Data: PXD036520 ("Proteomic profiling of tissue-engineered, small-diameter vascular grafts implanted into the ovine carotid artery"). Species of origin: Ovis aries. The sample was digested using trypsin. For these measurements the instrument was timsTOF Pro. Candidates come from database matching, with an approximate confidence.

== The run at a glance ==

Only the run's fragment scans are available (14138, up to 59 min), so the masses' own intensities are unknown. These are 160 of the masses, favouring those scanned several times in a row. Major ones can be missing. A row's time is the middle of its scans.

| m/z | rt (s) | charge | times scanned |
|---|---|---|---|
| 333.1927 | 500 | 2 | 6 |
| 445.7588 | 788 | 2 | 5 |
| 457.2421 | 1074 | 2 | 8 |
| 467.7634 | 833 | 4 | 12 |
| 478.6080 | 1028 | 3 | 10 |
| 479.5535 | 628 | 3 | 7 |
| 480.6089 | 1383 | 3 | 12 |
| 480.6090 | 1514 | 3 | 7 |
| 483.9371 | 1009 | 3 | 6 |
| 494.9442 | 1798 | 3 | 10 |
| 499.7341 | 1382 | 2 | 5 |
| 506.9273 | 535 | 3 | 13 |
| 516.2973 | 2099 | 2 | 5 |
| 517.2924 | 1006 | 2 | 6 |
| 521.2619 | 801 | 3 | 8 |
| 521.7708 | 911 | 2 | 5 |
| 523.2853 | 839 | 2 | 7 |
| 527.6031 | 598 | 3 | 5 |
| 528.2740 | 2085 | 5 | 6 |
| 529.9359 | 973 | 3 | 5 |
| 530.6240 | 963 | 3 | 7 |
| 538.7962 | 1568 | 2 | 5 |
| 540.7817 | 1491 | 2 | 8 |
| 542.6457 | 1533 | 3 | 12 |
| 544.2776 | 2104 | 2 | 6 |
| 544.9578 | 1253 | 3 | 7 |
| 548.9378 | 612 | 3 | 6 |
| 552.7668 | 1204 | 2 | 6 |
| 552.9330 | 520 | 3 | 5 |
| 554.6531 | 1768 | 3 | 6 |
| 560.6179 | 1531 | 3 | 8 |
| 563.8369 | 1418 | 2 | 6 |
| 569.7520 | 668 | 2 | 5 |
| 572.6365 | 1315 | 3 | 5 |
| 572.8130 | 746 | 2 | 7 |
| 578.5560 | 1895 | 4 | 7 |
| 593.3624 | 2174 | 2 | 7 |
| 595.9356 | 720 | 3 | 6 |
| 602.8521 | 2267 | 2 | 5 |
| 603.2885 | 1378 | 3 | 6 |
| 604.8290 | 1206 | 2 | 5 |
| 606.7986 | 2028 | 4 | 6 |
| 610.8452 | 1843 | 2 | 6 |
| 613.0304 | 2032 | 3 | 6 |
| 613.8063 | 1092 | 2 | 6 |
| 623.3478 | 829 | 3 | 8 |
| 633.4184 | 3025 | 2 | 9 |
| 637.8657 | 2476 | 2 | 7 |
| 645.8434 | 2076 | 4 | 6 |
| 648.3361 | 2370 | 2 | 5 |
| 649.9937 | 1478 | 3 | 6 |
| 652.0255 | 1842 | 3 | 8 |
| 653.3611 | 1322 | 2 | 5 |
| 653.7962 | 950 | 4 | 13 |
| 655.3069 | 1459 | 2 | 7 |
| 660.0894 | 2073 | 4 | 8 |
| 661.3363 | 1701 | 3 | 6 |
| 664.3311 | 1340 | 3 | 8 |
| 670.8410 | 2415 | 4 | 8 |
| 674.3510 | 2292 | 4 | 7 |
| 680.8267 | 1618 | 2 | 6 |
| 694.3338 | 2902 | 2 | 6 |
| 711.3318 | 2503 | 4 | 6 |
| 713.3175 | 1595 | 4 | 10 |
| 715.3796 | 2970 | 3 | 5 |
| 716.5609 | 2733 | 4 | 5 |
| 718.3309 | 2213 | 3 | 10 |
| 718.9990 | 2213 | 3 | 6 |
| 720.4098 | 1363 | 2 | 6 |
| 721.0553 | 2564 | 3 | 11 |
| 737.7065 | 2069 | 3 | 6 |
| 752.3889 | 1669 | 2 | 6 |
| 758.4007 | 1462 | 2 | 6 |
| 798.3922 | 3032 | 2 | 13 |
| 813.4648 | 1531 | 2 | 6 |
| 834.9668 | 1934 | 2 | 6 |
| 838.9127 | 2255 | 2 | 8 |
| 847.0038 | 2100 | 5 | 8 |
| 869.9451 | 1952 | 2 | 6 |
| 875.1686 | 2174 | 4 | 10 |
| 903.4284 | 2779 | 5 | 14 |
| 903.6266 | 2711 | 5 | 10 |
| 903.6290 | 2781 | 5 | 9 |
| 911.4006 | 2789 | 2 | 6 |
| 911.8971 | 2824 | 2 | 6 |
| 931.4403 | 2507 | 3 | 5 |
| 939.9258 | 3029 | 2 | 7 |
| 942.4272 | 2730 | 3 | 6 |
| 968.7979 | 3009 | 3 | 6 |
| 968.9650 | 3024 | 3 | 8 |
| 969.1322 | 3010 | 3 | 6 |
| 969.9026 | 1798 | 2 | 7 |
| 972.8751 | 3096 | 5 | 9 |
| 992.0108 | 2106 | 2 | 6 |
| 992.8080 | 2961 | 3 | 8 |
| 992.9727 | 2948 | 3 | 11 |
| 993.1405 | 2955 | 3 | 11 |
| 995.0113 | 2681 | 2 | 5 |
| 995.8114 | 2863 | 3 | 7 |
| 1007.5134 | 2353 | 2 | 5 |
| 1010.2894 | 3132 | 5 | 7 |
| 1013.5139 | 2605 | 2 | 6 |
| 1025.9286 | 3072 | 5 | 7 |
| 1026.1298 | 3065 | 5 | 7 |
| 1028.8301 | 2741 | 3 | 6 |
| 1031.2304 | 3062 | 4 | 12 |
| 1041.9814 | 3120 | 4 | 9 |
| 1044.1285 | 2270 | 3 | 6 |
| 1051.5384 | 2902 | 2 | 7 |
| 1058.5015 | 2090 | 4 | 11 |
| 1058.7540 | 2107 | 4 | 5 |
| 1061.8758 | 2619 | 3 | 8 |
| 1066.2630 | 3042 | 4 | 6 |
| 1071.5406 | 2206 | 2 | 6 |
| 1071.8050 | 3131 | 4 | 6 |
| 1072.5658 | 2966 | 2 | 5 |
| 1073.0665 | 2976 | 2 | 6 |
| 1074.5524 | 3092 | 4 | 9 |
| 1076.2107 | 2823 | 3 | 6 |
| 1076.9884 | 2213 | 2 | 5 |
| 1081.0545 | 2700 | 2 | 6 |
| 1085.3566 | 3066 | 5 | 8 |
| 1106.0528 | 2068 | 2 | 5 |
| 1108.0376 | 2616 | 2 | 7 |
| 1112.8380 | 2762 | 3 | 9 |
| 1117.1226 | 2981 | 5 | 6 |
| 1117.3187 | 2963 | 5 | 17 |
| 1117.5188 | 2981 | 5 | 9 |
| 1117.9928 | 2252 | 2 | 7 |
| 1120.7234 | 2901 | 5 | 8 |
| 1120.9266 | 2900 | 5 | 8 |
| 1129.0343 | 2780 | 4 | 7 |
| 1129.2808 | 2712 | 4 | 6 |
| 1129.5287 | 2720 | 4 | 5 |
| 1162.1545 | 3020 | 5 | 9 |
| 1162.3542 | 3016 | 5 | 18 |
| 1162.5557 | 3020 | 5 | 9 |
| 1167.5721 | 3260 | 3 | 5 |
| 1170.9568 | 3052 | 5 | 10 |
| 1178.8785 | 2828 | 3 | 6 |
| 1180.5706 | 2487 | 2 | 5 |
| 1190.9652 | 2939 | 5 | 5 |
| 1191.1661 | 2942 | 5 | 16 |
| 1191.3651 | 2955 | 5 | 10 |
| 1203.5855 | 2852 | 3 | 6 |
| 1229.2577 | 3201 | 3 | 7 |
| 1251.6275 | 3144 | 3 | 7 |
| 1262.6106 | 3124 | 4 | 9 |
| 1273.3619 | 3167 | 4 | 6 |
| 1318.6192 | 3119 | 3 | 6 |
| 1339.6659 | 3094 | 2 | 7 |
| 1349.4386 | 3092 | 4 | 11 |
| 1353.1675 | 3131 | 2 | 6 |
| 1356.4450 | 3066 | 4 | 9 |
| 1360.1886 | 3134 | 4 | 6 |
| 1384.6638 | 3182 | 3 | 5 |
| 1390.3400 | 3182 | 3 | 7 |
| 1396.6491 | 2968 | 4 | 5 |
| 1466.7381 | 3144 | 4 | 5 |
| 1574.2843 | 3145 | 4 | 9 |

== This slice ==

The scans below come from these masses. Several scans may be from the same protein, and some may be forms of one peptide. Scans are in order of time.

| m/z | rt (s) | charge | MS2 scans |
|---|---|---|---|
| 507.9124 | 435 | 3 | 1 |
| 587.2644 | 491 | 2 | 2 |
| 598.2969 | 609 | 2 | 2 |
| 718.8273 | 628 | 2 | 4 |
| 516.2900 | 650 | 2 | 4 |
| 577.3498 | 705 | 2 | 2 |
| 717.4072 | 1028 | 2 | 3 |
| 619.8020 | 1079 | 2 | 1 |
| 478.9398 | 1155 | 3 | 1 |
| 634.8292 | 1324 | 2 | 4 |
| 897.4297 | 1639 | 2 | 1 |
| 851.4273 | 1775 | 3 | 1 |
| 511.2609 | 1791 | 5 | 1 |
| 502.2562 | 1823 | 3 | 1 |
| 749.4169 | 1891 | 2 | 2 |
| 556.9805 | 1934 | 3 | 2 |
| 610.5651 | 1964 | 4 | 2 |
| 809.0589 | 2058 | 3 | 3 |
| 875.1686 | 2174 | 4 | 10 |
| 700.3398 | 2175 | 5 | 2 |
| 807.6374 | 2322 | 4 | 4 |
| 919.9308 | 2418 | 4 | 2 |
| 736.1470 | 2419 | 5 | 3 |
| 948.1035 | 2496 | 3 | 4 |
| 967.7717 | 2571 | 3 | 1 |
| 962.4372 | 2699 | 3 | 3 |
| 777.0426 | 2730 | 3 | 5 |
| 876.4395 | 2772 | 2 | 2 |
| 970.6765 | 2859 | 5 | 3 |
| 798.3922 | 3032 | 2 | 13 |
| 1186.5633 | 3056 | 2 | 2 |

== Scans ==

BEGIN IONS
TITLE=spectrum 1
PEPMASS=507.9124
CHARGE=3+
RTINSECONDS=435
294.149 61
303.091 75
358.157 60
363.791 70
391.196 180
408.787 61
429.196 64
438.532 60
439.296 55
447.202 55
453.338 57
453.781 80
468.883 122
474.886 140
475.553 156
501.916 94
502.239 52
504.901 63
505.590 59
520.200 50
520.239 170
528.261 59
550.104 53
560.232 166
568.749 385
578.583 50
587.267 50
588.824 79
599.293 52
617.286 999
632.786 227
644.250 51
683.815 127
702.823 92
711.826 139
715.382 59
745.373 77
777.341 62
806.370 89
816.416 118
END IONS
Fragment annotation:
y_3: 391.196
internal-GTKC[+57.0215]: 447.202
y_12^3+: 474.886
prec-NH3^3+: 502.239
internal-KC[+57.0215]C[+57.0215]A: 520.200
y_4: 520.239
b_5-H2O: 528.261
y_9-NH3^2+: 560.232
y_9^2+: 568.749
y_5: 617.286
y_10^2+: 632.786
y_12-H2O^2+: 702.823
y_12^2+: 711.826
y_6: 745.373
b_7: 777.341
y_7: 816.416
Suggested sequence: VGTKC[+57.0215]C[+57.0215]AKPESER (almost certain, 99%)
Protein: Albumin (ALB, P14639)

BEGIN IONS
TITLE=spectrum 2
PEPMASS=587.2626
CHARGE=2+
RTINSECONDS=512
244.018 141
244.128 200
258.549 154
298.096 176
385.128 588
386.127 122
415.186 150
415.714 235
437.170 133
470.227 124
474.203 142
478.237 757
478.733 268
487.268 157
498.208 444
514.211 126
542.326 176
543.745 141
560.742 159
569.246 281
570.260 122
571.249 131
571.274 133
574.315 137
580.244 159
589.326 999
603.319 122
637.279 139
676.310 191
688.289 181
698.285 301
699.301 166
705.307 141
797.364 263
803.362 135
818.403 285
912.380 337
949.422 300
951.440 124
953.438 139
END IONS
Fragment annotation:
y_2-H2O: 244.128
b_3: 385.128
b_4: 498.208
y_9^2+: 543.745
b_5: 569.246
y_6: 676.310
b_6: 698.285
b_7: 797.364
b_8: 912.380
y_8: 949.422
Suggested sequence: SHC[+57.0215]IAEVDKD (almost certain, 99%)
Protein: Albumin (ALB, P14639)

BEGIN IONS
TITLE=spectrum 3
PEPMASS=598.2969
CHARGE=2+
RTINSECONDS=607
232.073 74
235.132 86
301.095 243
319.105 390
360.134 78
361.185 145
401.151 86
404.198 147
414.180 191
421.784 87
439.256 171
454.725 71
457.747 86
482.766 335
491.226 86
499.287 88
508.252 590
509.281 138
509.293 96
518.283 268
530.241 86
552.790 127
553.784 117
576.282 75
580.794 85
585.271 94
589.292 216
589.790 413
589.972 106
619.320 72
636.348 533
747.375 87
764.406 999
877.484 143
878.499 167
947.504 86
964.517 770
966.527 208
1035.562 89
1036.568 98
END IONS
Fragment annotation:
b_2: 232.073
b_3-H2O: 301.095
b_3: 319.105
y_3: 361.185
b_4-H2O: 414.180
y_7^2+: 439.256
y_8^2+: 482.766
y_4-NH3: 491.226
y_4: 508.252
y_9-H2O^2+: 509.281
y_9^2+: 518.283
prec-H2O^2+: 589.292
prec-NH3^2+: 589.790
y_5-NH3: 619.320
y_5: 636.348
y_6-NH3: 747.375
y_6: 764.406
y_7: 877.484
y_8-NH3: 947.504
y_8: 964.517
y_9: 1035.562
y_9 M+1: 1036.568
Suggested sequence: C[+57.0215]ASIQKFGER (more likely than not, 70%); or C[+57.0215]ASLQKFGER (less likely, 25%)
I/L variants: identical fragment masses.
Protein: Albumin (ALB, P14639)

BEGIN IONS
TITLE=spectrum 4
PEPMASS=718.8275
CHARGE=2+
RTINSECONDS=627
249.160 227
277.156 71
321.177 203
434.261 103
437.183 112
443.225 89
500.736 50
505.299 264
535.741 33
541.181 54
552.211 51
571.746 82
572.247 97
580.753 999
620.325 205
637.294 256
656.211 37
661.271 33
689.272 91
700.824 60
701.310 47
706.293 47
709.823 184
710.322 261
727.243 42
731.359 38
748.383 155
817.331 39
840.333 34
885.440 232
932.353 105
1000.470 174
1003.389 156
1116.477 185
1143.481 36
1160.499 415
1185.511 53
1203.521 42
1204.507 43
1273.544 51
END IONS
Fragment annotation:
a_2: 249.160
b_2: 277.156
y_3: 321.177
y_4: 434.261
b_3: 437.183
y_8^2+: 443.225
y_9^2+: 500.736
y_5: 505.299
internal-C[+57.0215]DHQ: 541.181
b_4: 552.211
y_10-H2O^2+: 571.746
y_10-NH3^2+: 572.247
y_10^2+: 580.753
y_6: 620.325
y_11^2+: 637.294
a_5: 661.271
b_5: 689.272
prec-H2O^2+: 709.823
prec-NH3^2+: 710.322
y_7-NH3: 731.359
y_7: 748.383
b_6: 817.331
y_8: 885.440
b_7: 932.353
y_9: 1000.470
b_8: 1003.389
b_9: 1116.477
y_10-NH3: 1143.481
y_10: 1160.499
b_10-H2O: 1185.511
b_10: 1203.521
Suggested sequence: YIC[+57.0215]DHQDALSSK (almost certain, 99%)
Protein: Albumin (ALB, P14639)

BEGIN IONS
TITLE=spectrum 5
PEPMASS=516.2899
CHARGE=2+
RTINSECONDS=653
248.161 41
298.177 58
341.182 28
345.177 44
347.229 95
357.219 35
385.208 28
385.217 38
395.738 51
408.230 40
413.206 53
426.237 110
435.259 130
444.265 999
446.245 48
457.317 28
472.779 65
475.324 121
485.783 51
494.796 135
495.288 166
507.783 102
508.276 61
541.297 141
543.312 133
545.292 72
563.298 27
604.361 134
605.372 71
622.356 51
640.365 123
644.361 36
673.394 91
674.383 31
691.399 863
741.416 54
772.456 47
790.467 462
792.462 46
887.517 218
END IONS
Fragment annotation:
y_2: 248.161
b_3: 341.182
internal-SEK: 345.177
y_3: 347.229
y_7^2+: 395.738
internal-PVSE: 413.206
y_8-H2O^2+: 435.259
y_8^2+: 444.265
y_4-H2O: 457.317
y_4: 475.324
prec-NH3^2+: 507.783
internal-PVSEK: 541.297
y_5: 604.361
internal-PVSEKV: 640.365
y_6-H2O: 673.394
y_6: 691.399
y_7-H2O: 772.456
y_7: 790.467
y_8: 887.517
Suggested sequence: [+43.0058]-TPVSEKVTK (highly likely, 90%)
Protein: Albumin (ALB, P14639)

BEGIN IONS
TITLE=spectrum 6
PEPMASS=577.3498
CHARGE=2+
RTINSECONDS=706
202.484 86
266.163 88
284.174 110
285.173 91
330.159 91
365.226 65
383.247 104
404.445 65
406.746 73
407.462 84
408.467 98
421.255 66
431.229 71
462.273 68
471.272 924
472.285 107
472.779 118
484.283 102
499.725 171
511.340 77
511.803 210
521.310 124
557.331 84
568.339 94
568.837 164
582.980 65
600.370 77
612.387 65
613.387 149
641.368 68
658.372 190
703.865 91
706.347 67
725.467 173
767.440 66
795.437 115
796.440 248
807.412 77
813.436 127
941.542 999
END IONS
Fragment annotation:
y_2-H2O: 266.163
y_2: 284.174
y_3: 383.247
y_8-H2O^2+: 462.273
y_8^2+: 471.272
y_4: 511.340
y_9-H2O^2+: 511.803
prec-H2O^2+: 568.339
prec-NH3^2+: 568.837
y_5: 612.387
y_6: 725.467
y_8: 941.542
Suggested sequence: IVTDLTKVHK (about even, 50%); or LVTDLTKVHK (about even, 50%)
I/L variants: identical fragment masses.
Protein: Albumin (ALB, P14639)

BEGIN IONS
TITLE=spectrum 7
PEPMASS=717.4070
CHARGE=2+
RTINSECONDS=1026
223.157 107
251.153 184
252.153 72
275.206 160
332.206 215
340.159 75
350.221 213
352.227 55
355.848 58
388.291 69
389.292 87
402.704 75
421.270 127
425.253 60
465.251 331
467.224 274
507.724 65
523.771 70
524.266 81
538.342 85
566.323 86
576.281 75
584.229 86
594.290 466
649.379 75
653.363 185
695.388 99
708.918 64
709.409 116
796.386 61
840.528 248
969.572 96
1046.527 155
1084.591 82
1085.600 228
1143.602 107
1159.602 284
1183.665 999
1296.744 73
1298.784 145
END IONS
Fragment annotation:
a_2: 223.157
b_2: 251.153
y_2: 275.206
b_3-H2O: 332.206
internal-PQN: 340.159
b_3: 350.221
y_3: 388.291
b_4: 465.251
b_8^2+: 467.224
b_9^2+: 523.771
b_5-H2O: 576.281
b_5: 594.290
y_7: 840.528
y_8: 969.572
b_9: 1046.527
y_9: 1084.591
b_10: 1159.602
y_10: 1183.665
y_11: 1296.744
Suggested sequence: HLVDEPQNLIKK (almost certain, 99%)
Protein: Albumin (ALB, P14639)

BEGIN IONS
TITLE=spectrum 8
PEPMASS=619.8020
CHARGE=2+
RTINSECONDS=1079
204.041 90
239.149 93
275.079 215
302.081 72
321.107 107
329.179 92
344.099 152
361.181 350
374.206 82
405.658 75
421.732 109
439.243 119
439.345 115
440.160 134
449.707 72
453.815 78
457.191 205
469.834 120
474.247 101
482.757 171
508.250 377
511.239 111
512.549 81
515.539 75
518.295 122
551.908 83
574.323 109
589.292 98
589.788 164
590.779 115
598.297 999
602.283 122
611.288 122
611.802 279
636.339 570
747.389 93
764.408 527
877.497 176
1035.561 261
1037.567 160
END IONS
Fragment annotation:
b_1: 204.041
b_2: 275.079
internal-SIQ: 329.179
b_3-H2O: 344.099
y_3: 361.181
y_7^2+: 439.243
b_4-H2O: 457.191
y_8-NH3^2+: 474.247
y_8^2+: 482.757
y_4: 508.250
prec-NH3^2+: 611.288
y_5: 636.339
y_6-NH3: 747.389
y_6: 764.408
y_7: 877.497
y_9: 1035.561
Suggested sequence: [+43.0058]-C[+57.0215]ASIQKFGER (more likely than not, 80%); or [+43.0058]-C[+57.0215]ASLQKFGER (less likely, 10%)
I/L variants: identical fragment masses.
Protein: Albumin (ALB, P14639)

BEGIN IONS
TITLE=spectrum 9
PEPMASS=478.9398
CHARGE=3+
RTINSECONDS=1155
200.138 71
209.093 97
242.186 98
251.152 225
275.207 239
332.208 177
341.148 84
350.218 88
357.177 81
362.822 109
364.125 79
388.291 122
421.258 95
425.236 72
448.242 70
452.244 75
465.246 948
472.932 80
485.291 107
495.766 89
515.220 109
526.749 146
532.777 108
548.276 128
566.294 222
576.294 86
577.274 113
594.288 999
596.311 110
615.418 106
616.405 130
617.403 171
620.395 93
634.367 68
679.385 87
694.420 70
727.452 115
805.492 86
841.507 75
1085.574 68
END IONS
Relative to scan 7, this peptide measures about 1.00 Da heavier. Recurring here: scan 7's b_2, b_3, b_4, b_5, y_2 and y_3. Shifted by that mass: that scan's y_7 to 841.507, y_9 to 1085.574.
Fragment annotation:
internal-IK: 242.186
b_2: 251.152
y_2: 275.207
b_3-H2O: 332.208
internal-PQN[+0.9840]: 341.148
b_3: 350.218
internal-QN[+0.9840]L: 357.177
y_3: 388.291
y_7^2+: 421.258
b_4: 465.246
prec-H2O^3+: 472.932
a_5: 566.294
b_5: 594.288
y_5: 616.405
y_7: 841.507
y_9: 1085.574
Suggested sequence: HLVDEPQN[+0.9840]LIKK (about even, 50%); or HLVDEPQ[+0.9840]NLIKK (less likely, 25%); or HLVDEPQNLIKK as its M+1 isotope (less likely, 5%)
Protein: Albumin (ALB, P14639)

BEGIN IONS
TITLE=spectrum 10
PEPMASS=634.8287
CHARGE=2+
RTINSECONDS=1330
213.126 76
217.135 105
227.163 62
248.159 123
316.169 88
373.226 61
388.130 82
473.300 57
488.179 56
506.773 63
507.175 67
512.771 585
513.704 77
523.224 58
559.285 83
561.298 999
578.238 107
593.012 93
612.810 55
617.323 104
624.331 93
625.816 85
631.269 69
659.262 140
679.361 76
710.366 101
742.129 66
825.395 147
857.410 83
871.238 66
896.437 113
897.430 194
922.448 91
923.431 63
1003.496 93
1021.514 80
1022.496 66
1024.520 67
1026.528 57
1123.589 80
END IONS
Fragment annotation:
a_2: 217.135
y_2: 248.159
b_3: 373.226
y_9^2+: 512.771
b_5: 559.285
y_10^2+: 561.298
prec-H2O^2+: 625.816
y_6: 710.366
y_7: 825.395
y_8: 896.437
b_8: 922.448
b_9-H2O: 1003.496
b_9: 1021.514
y_9: 1024.520
Suggested sequence: FPKADFTDVTK (almost certain, 99%)
Protein: Albumin (ALB, P14639)

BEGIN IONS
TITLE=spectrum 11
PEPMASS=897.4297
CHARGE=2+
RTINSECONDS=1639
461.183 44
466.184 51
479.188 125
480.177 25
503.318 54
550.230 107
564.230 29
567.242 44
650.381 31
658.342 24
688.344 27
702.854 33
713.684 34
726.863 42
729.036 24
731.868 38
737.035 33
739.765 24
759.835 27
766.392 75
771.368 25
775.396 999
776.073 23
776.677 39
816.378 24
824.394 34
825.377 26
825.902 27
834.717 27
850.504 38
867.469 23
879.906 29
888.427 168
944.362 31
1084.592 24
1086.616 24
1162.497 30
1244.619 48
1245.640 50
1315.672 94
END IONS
Fragment annotation:
b_4-H2O: 461.183
internal-PHAC[+57.0215]: 466.184
b_4: 479.188
y_4: 503.318
b_5: 550.230
y_5: 650.381
y_11^2+: 658.342
y_12^2+: 726.863
y_13-H2O^2+: 766.392
y_13^2+: 775.396
y_14-NH3^2+: 824.394
y_7: 850.504
prec-H2O^2+: 888.427
b_8: 944.362
y_9: 1084.592
y_10: 1244.619
y_11: 1315.672
Suggested sequence: EDPHAC[+57.0215]YATVFDKLK (almost certain, 99%)
Protein: Albumin (ALB, P14639)

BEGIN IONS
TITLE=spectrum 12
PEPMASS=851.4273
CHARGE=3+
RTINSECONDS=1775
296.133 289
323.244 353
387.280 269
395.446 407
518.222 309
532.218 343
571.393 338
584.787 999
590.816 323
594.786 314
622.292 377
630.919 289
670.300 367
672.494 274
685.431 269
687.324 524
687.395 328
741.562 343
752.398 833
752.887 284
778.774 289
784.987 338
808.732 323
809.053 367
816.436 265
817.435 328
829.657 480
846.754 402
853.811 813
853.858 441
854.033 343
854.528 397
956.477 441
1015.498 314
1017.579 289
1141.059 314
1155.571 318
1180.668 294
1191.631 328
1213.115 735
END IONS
Fragment annotation:
b_4: 532.218
y_5: 571.393
b_9-H2O^2+: 584.787
y_10^2+: 590.816
b_10^2+: 622.292
y_6: 685.431
y_13^2+: 752.398
y_20^3+: 808.732
y_14^2+: 816.436
y_9: 1017.579
y_19^2+: 1155.571
y_10: 1180.668
Suggested sequence: KNC[+57.0215]ELFEKHGEYGFQNALIVR (highly likely, 90%)
Protein: Albumin (ALB, P14639)

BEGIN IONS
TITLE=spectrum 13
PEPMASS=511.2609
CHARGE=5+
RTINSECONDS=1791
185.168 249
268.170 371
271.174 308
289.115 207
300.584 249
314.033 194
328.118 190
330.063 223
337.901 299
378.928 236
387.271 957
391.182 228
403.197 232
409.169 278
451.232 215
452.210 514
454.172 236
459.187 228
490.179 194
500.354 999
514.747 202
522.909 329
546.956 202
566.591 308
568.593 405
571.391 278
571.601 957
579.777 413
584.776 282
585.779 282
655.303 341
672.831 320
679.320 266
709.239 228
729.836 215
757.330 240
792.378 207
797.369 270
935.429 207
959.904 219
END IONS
Fragment annotation:
y_3: 387.271
b_7-H2O^2+: 452.210
y_4: 500.354
y_5: 571.391
b_9-H2O^2+: 584.776
b_6: 792.378
Suggested sequence: KNC[+57.0215]ELFEKHGEYGFQNALIVR (about even, 60%)
Protein: Albumin (ALB, P14639), if the peptide is right

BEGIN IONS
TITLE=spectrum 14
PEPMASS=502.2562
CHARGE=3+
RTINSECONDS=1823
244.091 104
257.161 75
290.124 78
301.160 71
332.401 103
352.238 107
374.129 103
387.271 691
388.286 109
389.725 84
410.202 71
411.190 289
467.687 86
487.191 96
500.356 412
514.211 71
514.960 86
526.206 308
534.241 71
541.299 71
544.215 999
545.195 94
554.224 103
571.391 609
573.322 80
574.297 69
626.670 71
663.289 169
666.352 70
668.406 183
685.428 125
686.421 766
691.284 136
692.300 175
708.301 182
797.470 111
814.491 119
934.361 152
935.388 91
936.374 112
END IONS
Fragment annotation:
internal-QN[+0.9840]: 244.091
y_2-NH3: 257.161
y_3: 387.271
b_8^2+: 467.687
b_4: 487.191
y_4: 500.356
b_5-H2O: 526.206
b_5: 544.215
y_5: 571.391
a_6: 663.289
y_6: 686.421
b_6: 691.284
b_8: 934.361
Suggested sequence: HGEYGFQN[+0.9840]ALIVR (highly likely, 90%); or HGEYGFQ[+0.9840]NALIVR (less likely, 5%)
The site of the modification is ambiguous.
Protein: Albumin (ALB, P14639)

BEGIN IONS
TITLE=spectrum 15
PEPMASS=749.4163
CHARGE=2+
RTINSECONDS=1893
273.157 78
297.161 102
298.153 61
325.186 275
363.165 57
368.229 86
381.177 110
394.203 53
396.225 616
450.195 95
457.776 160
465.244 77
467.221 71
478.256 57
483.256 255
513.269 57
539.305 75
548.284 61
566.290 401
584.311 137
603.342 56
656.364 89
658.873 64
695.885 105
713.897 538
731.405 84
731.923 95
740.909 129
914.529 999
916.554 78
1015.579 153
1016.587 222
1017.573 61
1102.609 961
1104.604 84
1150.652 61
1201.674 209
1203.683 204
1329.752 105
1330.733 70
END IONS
Fragment annotation:
b_3: 297.161
internal-PQV: 325.186
a_4: 368.229
b_4: 396.225
y_8^2+: 457.776
b_5-H2O: 465.244
b_5: 483.256
internal-PQVST: 513.269
b_6-H2O: 566.290
b_6: 584.311
y_5: 603.342
y_12-H2O^2+: 656.364
y_13^2+: 713.897
prec-NH3^2+: 740.909
y_8: 914.529
y_9: 1015.579
y_10: 1102.609
y_11: 1201.674
y_12: 1329.752
Suggested sequence: APQVSTPTLVEISR (almost certain, 99%)
Protein: Albumin (ALB, P14639)

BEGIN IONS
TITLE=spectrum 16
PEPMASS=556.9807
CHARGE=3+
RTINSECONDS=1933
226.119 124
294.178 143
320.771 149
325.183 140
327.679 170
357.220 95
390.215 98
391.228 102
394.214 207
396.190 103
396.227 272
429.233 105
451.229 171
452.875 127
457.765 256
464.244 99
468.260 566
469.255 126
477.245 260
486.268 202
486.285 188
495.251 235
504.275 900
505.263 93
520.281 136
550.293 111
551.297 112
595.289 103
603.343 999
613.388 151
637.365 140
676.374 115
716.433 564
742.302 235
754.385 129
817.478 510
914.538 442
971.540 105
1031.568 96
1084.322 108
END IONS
Compared with scan 15, this peptide measures about 171.10 Da heavier. Recurring here: scan 15's y_5, y_8 and y_8^2+. Shifted by that mass: that scan's b_3 to 468.260 (b_4 here).
Fragment annotation:
b_2-NH3: 226.119
b_6^2+: 327.679
y_3-H2O: 357.220
internal-APQV: 396.227
internal-VEIS: 429.233
b_4-NH3: 451.229
y_8^2+: 457.765
b_4: 468.260
y_4-H2O: 486.268
y_4: 504.275
b_5-NH3: 550.293
prec-NH3^3+: 551.297
y_5: 603.343
y_6: 716.433
y_7: 817.478
y_8: 914.538
Suggested sequence: [+43.0058]-KAPQVSTPTLVEISR (about even, 50%); or K[+43.0058]APQVSTPTLVEISR (less likely, 35%)
The site of the modification is ambiguous.
Protein: Albumin (ALB, P14639)

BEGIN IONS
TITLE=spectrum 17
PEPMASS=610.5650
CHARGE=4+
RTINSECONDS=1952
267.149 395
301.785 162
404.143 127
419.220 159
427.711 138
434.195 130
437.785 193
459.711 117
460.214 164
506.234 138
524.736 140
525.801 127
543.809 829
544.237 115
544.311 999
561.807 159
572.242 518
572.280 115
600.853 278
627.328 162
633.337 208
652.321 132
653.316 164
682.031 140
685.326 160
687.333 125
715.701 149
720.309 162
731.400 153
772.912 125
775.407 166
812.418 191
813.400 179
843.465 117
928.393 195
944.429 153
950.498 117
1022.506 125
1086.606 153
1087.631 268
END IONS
Fragment annotation:
a_2: 267.149
y_9^2+: 543.809
y_9^2+ M+1: 544.311
y_17^3+: 682.031
y_18^3+: 715.701
y_9: 1086.606
Suggested sequence: FFTFHADIC[+57.0215]TLPDTEKQIKK (about even, 60%)
Protein: Albumin (ALB, P14639), if the peptide is right

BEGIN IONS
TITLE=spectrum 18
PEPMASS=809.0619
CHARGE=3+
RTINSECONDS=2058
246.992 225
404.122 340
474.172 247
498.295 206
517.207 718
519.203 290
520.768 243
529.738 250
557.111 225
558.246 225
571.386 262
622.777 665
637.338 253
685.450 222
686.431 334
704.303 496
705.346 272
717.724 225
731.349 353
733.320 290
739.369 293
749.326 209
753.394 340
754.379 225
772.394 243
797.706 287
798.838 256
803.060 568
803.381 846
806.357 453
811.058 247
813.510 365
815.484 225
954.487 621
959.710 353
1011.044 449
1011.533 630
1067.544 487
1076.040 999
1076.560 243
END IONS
Fragment annotation:
b_3: 404.122
b_4: 517.207
b_8^2+: 529.738
b_9^2+: 558.246
y_5: 571.386
b_10^2+: 622.777
b_11^2+: 704.303
prec-NH3^3+: 803.060
b_13^2+: 806.357
y_7: 813.510
y_16^2+: 954.487
y_17^2+: 1011.044
Suggested sequence: NC[+57.0215]ELFEKHGEYGFQNALIVR as its M+1 isotope (more likely than not, 70%); or NC[+57.0215]ELFEKHGEYGFQN[+0.9840]ALIVR (less likely, 20%)
The 1 Da shift has two readings: isotope or deamidation.
Protein: Albumin (ALB, P14639)

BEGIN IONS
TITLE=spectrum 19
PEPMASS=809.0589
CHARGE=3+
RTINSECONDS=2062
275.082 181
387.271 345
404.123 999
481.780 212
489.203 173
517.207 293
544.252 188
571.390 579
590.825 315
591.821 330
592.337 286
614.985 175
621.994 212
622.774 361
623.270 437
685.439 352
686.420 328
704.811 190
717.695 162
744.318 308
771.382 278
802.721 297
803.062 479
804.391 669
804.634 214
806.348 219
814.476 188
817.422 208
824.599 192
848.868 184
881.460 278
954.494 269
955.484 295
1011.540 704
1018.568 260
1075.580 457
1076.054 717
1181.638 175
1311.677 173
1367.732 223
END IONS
Relative to scan 14, the neutral mass is about 920.41 Da heavier. The peaks in common include scan 14's y_3, y_5 and y_6.
Fragment annotation:
b_2: 275.082
y_3: 387.271
b_3: 404.123
b_4: 517.207
y_5: 571.390
b_10^2+: 622.774
y_6: 686.420
prec-H2O^3+: 803.062
b_13^2+: 806.348
y_7: 814.476
y_15^2+: 881.460
y_17^2+: 1011.540
y_9: 1018.568
y_18^2+: 1076.054
y_10: 1181.638
Suggested sequence: NC[+57.0215]ELFEKHGEYGFQN[+0.9840]ALIVR (highly likely, 85%); or NC[+57.0215]ELFEKHGEYGFQ[+0.9840]NALIVR (less likely, 15%)
The site of the modification is ambiguous.
Protein: Albumin (ALB, P14639)

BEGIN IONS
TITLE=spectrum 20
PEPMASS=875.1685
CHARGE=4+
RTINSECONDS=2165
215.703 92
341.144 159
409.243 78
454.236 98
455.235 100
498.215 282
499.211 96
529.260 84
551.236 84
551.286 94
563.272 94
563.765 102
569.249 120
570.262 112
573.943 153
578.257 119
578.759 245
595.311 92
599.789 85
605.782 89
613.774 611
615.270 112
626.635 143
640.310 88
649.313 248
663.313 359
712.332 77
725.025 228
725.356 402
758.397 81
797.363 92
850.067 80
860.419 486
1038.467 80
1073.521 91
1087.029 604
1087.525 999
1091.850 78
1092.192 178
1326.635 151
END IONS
Compared with scan 2, the neutral mass is about 2324.13 Da heavier. Shared peaks include that scan's b_4, b_5 and b_7.
Fragment annotation:
internal-PEN: 341.144
internal-PPLT: 409.243
b_4: 498.215
b_5-H2O: 551.236
internal-PENLP: 551.286
y_9^2+: 563.272
b_5: 569.249
y_15^3+: 573.943
b_10^2+: 578.257
internal-PPLTAD: 595.311
b_11^2+: 613.774
b_12^2+: 663.313
y_19^3+: 725.025
y_19^3+ M+1: 725.356
b_7: 797.363
y_15^2+: 860.419
y_19^2+: 1087.029
y_19^2+ M+1: 1087.525
y_29^3+: 1091.850
y_29^3+ M+1: 1092.192
Suggested sequence: SHC[+57.0215]IAEVDKDAVPENLPPLTADFAEDKEVC[+57.0215]K (highly likely, 90%)
Protein: Albumin (ALB, P14639)

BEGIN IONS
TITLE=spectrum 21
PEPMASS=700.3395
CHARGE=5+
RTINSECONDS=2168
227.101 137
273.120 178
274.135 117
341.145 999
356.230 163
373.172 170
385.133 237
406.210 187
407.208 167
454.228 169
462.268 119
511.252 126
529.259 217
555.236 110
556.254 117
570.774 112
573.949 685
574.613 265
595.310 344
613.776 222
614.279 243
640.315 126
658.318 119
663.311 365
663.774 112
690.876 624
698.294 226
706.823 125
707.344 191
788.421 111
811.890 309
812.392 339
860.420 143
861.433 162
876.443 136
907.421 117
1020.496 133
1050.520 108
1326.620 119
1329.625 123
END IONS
Same neutral mass as scan 20, at another charge and at about the same time. Shared peaks include scan 20's b_11^2+, b_12^2+, y_15^2+ and y_15^3+.
Fragment annotation:
internal-PEN: 341.145
internal-EDK: 373.172
b_3: 385.133
y_3: 406.210
internal-PENL: 454.228
y_15^3+: 573.949
internal-PPLTAD: 595.310
b_11^2+: 613.776
b_11^2+ M+1: 614.279
b_18^3+: 658.318
b_12^2+: 663.311
b_6: 698.294
y_12^2+: 706.823
y_14^2+: 811.890
y_14^2+ M+1: 812.392
y_15^2+: 860.420
y_7: 907.421
Suggested sequence: SHC[+57.0215]IAEVDKDAVPENLPPLTADFAEDKEVC[+57.0215]K (highly likely, 90%)
Protein: Albumin (ALB, P14639)

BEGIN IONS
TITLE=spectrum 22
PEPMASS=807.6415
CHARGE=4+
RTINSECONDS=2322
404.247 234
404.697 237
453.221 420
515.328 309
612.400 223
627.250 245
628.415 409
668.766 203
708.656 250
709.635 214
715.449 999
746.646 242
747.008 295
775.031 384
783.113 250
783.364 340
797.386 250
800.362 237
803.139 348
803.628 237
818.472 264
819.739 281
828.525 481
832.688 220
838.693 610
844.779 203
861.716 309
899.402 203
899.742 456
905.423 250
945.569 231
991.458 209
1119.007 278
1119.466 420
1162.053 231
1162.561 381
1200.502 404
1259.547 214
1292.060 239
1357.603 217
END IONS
Fragment annotation:
b_8^2+: 453.221
y_4: 515.328
y_5: 628.415
y_6: 715.449
y_19^3+: 775.031
y_13^2+: 797.386
prec-H2O^4+: 803.139
y_7: 828.525
b_8: 905.423
y_19^2+: 1162.053
y_19^2+ M+1: 1162.561
b_20^2+: 1200.502
b_22-NH3^2+: 1292.060
Suggested sequence: VGTKC[+57.0215]C[+57.0215]AKPESERMPC[+57.0215]TEDYLSLILNR (about even, 60%)
Protein: Albumin (ALB, P14639), if the peptide is right

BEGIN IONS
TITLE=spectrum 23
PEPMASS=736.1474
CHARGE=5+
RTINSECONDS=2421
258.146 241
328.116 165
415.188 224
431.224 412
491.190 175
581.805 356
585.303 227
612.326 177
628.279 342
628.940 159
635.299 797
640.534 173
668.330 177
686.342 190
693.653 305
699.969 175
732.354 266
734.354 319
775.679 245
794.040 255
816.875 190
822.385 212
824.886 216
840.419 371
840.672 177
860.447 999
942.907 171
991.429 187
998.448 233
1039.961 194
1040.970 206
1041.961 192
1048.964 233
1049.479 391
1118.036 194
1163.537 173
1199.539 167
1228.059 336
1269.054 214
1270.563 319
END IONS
Fragment annotation:
y_2-H2O: 258.146
internal-PKPFD: 585.303
y_10^2+: 612.326
b_15^3+: 628.279
y_5: 635.299
y_11-NH3^2+: 668.330
y_12^2+: 734.354
b_19^3+: 775.679
y_7: 860.447
b_16^2+: 998.448
b_17-H2O^2+: 1039.961
b_17^2+: 1048.964
b_21-H2O^2+: 1269.054
Suggested sequence: C[+57.0215]C[+57.0215]TESLVNRRPC[+57.0215]FSDLTLDETYVPKPFDEK (highly likely, 90%)
Protein: Albumin (ALB, P14639)

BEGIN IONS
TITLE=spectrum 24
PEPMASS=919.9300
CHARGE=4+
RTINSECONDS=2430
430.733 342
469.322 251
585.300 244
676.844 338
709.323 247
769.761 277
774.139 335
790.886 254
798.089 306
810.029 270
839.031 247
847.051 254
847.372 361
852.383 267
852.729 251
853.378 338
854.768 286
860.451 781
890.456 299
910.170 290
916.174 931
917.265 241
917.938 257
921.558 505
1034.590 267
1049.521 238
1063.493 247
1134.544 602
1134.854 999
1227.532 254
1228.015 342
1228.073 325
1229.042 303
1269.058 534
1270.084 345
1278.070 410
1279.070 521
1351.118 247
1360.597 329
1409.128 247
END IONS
Fragment annotation:
y_7^2+: 430.733
internal-PKPFD: 585.300
y_11^2+: 676.844
y_13^2+: 790.886
b_21^3+: 852.383
y_7: 860.451
b_28^3+: 1134.544
b_20^2+: 1227.532
b_21-H2O^2+: 1269.058
b_21^2+: 1278.070
b_23^2+: 1409.128
Suggested sequence: C[+57.0215]C[+57.0215]TESLVNRRPC[+57.0215]FSDLTLDETYVPKPFDEK (about even, 60%)
Protein: Albumin (ALB, P14639), if the peptide is right

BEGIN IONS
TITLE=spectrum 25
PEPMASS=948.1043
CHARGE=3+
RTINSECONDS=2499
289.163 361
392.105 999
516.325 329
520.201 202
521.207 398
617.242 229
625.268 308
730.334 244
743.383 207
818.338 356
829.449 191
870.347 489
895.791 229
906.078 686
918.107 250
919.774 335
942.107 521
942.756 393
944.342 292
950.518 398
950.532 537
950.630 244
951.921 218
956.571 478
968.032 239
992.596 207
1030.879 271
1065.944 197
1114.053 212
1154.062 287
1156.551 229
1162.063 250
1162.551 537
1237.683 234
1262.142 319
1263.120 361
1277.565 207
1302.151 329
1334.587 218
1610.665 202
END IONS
Fragment annotation:
y_2: 289.163
b_3: 392.105
b_4: 520.201
b_5: 617.242
b_10^2+: 625.268
prec-H2O^3+: 942.107
b_8-H2O: 944.342
y_19^2+: 1162.063
b_21^2+: 1277.565
b_22^2+: 1334.587
Suggested sequence: C[+57.0215]C[+57.0215]AKPESERMPC[+57.0215]TEDYLSLILNR (highly likely, 90%)
Protein: Albumin (ALB, P14639)

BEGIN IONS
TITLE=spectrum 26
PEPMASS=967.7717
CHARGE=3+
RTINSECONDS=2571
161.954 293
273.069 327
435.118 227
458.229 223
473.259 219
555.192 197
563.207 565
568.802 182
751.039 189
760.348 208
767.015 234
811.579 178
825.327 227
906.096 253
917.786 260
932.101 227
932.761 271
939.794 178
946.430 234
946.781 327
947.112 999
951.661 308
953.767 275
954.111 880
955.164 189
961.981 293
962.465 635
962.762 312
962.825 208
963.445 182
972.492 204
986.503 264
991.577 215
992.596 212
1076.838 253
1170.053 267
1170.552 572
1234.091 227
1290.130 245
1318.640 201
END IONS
Fragment annotation: -
Suggested sequence: unassigned

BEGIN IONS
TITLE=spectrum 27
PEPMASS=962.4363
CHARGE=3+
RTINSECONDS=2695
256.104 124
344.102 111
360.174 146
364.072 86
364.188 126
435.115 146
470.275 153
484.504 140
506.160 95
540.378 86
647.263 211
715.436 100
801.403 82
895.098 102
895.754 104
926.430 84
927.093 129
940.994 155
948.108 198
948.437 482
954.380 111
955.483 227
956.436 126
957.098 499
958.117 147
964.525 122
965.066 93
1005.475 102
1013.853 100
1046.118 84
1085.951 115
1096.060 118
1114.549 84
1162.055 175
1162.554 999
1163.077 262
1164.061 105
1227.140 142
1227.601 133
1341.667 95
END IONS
Fragment annotation:
b_2: 364.072
b_3: 435.115
y_6: 715.436
prec-H2O^3+: 956.436
y_16^2+: 1005.475
b_17^2+: 1085.951
y_19^2+: 1162.055
Suggested sequence: [+43.0058]-C[+57.0215]C[+57.0215]AKPESERMPC[+57.0215]TEDYLSLILNR (less likely, 35%)
Protein: Albumin (ALB, P14639), if the peptide is right

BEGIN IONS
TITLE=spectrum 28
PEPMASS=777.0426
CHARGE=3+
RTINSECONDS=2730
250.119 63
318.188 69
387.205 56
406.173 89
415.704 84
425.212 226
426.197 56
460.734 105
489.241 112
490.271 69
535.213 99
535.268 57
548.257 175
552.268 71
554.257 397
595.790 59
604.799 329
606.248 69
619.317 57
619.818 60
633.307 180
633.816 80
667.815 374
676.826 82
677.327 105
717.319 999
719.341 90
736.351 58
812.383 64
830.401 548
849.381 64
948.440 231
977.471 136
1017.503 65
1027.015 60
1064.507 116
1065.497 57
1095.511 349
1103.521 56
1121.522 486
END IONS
Fragment annotation:
a_2: 250.119
b_3: 406.173
y_6^2+: 415.704
y_3: 425.212
y_7^2+: 489.241
b_4: 535.213
b_9^2+: 548.257
y_4: 554.257
b_10-H2O^2+: 595.790
b_10^2+: 604.799
b_5: 606.248
b_11^2+: 633.307
b_12-H2O^2+: 667.815
b_12^2+: 676.826
b_12^2+ M+1: 677.327
y_5: 717.319
y_6: 830.401
b_8: 948.440
y_7: 977.471
y_17-H2O^2+: 1017.503
y_8: 1064.507
b_9: 1095.511
y_9-H2O: 1103.521
y_9: 1121.522
Suggested sequence: NYQEAKDVFLGSFLYEYSR (almost certain, 99%)
Protein: Albumin (ALB, P14639)

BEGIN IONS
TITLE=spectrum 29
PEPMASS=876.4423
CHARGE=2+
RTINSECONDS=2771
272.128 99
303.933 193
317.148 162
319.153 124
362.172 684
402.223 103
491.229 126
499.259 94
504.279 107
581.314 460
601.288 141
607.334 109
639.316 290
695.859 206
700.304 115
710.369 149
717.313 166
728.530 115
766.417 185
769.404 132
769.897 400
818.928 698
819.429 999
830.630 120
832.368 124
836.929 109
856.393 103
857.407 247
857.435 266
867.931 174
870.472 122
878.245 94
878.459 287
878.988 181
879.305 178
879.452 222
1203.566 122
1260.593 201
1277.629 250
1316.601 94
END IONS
Fragment annotation:
b_3: 362.172
y_4: 581.314
b_6-H2O: 601.288
y_10^2+: 639.316
y_11^2+: 695.859
y_5: 710.369
y_12^2+: 769.404
y_13^2+: 818.928
y_13^2+ M+1: 819.429
y_6-NH3: 856.393
prec-NH3^2+: 867.931
b_8: 879.452
y_9-NH3: 1203.566
y_10-NH3: 1260.593
y_10: 1277.629
b_11-H2O: 1316.601
Suggested sequence: DVFLGSFLYEYSRR (almost certain, 99%)
Protein: Albumin (ALB, P14639)

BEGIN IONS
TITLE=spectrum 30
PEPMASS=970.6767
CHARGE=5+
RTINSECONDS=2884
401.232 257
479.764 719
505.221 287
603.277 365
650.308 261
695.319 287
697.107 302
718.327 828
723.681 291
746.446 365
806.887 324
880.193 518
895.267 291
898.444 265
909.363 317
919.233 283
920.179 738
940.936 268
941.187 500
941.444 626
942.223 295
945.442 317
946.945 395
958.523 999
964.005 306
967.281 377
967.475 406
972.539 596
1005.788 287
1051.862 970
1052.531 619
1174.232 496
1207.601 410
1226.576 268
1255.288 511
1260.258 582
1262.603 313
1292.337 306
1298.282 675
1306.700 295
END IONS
Fragment annotation:
y_8^2+: 479.764
b_12^2+: 718.327
y_6: 746.446
y_8: 958.523
prec-NH3^5+: 967.281
prec-NH3^5+ M+1: 967.475
b_30^3+: 1226.576
b_31^3+: 1260.258
Suggested sequence: RPC[+57.0215]FSDLTLDETYVPKPFDEKFFTFHADIC[+57.0215]TLPDTEKQIK (about even, 60%)
Protein: Albumin (ALB, P14639), if the peptide is right

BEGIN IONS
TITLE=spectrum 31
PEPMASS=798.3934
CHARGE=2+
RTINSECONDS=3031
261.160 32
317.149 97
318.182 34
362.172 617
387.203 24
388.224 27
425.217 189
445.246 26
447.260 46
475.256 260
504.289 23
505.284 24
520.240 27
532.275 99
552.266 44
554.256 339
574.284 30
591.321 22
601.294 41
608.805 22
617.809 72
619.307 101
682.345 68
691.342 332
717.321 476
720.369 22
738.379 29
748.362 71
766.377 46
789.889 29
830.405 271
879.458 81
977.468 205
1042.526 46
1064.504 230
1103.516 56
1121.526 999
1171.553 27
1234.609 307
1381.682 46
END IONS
Relative to scan 29, this peptide measures about 156.10 Da lighter. Recurring here: scan 29's b_3 and b_8. Moved by the same mass, divided by the ion's charge: that scan's y_4 to 425.217 (y_3 here), y_10 to 1121.526 (y_9 here), y_11^2+ to 617.809 (y_10^2+ here), y_12^2+ to 691.342 (y_11^2+ here).
Fragment annotation:
internal-FL: 261.160
internal-FLG: 318.182
b_3: 362.172
y_3: 425.217
a_4: 447.260
b_4: 475.256
b_5: 532.275
y_9-H2O^2+: 552.266
y_4: 554.256
b_6-H2O: 601.294
y_10-H2O^2+: 608.805
y_10^2+: 617.809
b_6: 619.307
y_11^2+: 691.342
y_5: 717.321
a_7: 738.379
b_7-H2O: 748.362
b_7: 766.377
y_6: 830.405
b_8: 879.458
y_7: 977.468
b_9: 1042.526
y_8: 1064.504
y_9-H2O: 1103.516
y_9: 1121.526
y_10: 1234.609
y_11: 1381.682
Suggested sequence: DVFLGSFLYEYSR (almost certain, 99%)
Protein: Albumin (ALB, P14639)

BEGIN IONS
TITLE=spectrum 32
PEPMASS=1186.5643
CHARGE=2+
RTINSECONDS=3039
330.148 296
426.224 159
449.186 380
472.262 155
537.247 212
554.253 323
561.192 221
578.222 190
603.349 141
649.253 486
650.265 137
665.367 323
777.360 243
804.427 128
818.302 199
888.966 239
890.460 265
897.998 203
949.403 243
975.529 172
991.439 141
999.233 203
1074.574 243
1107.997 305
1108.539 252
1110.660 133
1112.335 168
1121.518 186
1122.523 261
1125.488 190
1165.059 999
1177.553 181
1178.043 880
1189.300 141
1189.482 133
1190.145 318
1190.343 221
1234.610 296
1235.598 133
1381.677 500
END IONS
Fragment annotation:
b_3: 449.186
y_4: 554.253
b_4-NH3: 561.192
b_4: 578.222
b_5: 649.253
b_6: 777.360
y_15-H2O^2+: 888.966
b_8: 991.439
y_9: 1121.518
prec-H2O^2+: 1177.553
prec-NH3^2+: 1178.043
y_10: 1234.610
y_11: 1381.677
Suggested sequence: [+43.0058]-NYQEAKDVFLGSFLYEYSR (about even, 40%)
Protein: Albumin (ALB, P14639), if the peptide is right

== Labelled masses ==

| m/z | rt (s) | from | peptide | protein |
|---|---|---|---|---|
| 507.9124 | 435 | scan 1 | VGTKC[+57.0215]C[+57.0215]AKPESER | ALB |
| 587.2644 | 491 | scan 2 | SHC[+57.0215]IAEVDKD | ALB |
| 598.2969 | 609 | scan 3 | C[+57.0215]ASIQKFGER (I or L uncertain) | ALB |
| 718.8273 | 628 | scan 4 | YIC[+57.0215]DHQDALSSK | ALB |
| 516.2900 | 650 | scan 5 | [+43.0058]-TPVSEKVTK | ALB |
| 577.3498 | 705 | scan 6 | IVTDLTKVHK (I or L uncertain) | ALB |
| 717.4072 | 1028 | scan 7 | HLVDEPQNLIKK | ALB |
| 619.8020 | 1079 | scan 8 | [+43.0058]-C[+57.0215]ASIQKFGER (I or L uncertain) | ALB |
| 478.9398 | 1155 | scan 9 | HLVDEPQN[+0.9840]LIKK (modification uncertain) | ALB |
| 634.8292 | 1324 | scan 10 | FPKADFTDVTK | ALB |
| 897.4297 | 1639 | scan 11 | EDPHAC[+57.0215]YATVFDKLK | ALB |
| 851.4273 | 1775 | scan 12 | KNC[+57.0215]ELFEKHGEYGFQNALIVR | ALB |
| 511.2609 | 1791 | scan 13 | KNC[+57.0215]ELFEKHGEYGFQNALIVR (uncertain) | ALB, if the peptide is right |
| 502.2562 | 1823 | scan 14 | HGEYGFQN[+0.9840]ALIVR (site uncertain) | ALB |
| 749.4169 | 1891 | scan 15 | APQVSTPTLVEISR | ALB |
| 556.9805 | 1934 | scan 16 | [+43.0058]-KAPQVSTPTLVEISR (site uncertain) | ALB |
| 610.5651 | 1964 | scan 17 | FFTFHADIC[+57.0215]TLPDTEKQIKK (uncertain) | ALB, if the peptide is right |
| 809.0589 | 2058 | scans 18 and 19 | NC[+57.0215]ELFEKHGEYGFQN[+0.9840]ALIVR (site uncertain) | ALB |
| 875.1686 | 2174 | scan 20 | SHC[+57.0215]IAEVDKDAVPENLPPLTADFAEDKEVC[+57.0215]K | ALB |
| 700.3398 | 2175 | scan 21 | SHC[+57.0215]IAEVDKDAVPENLPPLTADFAEDKEVC[+57.0215]K | ALB |
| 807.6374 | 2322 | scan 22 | VGTKC[+57.0215]C[+57.0215]AKPESERMPC[+57.0215]TEDYLSLILNR (uncertain) | ALB, if the peptide is right |
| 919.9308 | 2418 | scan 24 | C[+57.0215]C[+57.0215]TESLVNRRPC[+57.0215]FSDLTLDETYVPKPFDEK (uncertain) | ALB, if the peptide is right |
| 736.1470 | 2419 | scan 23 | C[+57.0215]C[+57.0215]TESLVNRRPC[+57.0215]FSDLTLDETYVPKPFDEK | ALB |
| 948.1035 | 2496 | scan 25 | C[+57.0215]C[+57.0215]AKPESERMPC[+57.0215]TEDYLSLILNR | ALB |
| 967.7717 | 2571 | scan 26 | unlabelled | - |
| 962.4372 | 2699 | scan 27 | [+43.0058]-C[+57.0215]C[+57.0215]AKPESERMPC[+57.0215]TEDYLSLILNR (only a guess) | ALB, if the peptide is right |
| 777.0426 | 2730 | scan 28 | NYQEAKDVFLGSFLYEYSR | ALB |
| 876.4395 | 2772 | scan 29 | DVFLGSFLYEYSRR | ALB |
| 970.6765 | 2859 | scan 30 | RPC[+57.0215]FSDLTLDETYVPKPFDEKFFTFHADIC[+57.0215]TLPDTEKQIK (uncertain) | ALB, if the peptide is right |
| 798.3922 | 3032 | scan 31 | DVFLGSFLYEYSR | ALB |
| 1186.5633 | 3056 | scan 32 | [+43.0058]-NYQEAKDVFLGSFLYEYSR (only a guess) | ALB, if the peptide is right |

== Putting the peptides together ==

- Scans 1, 2, 3, 4, 5, 6, 7, 8, 9, 10, 11, 12, 14, 15, 16, 18, 19, 20, 21, 23, 25, 28, 29 and 31: 20 peptides of Albumin (ALB, P14639). These scans cover residues 223-232, 246-266, 286-297, 310-360, 387-433, 437-451, 456-482 and 490-528 of its 607 residues. Scans 13, 17, 22, 24, 27, 30 and 32 may belong here too.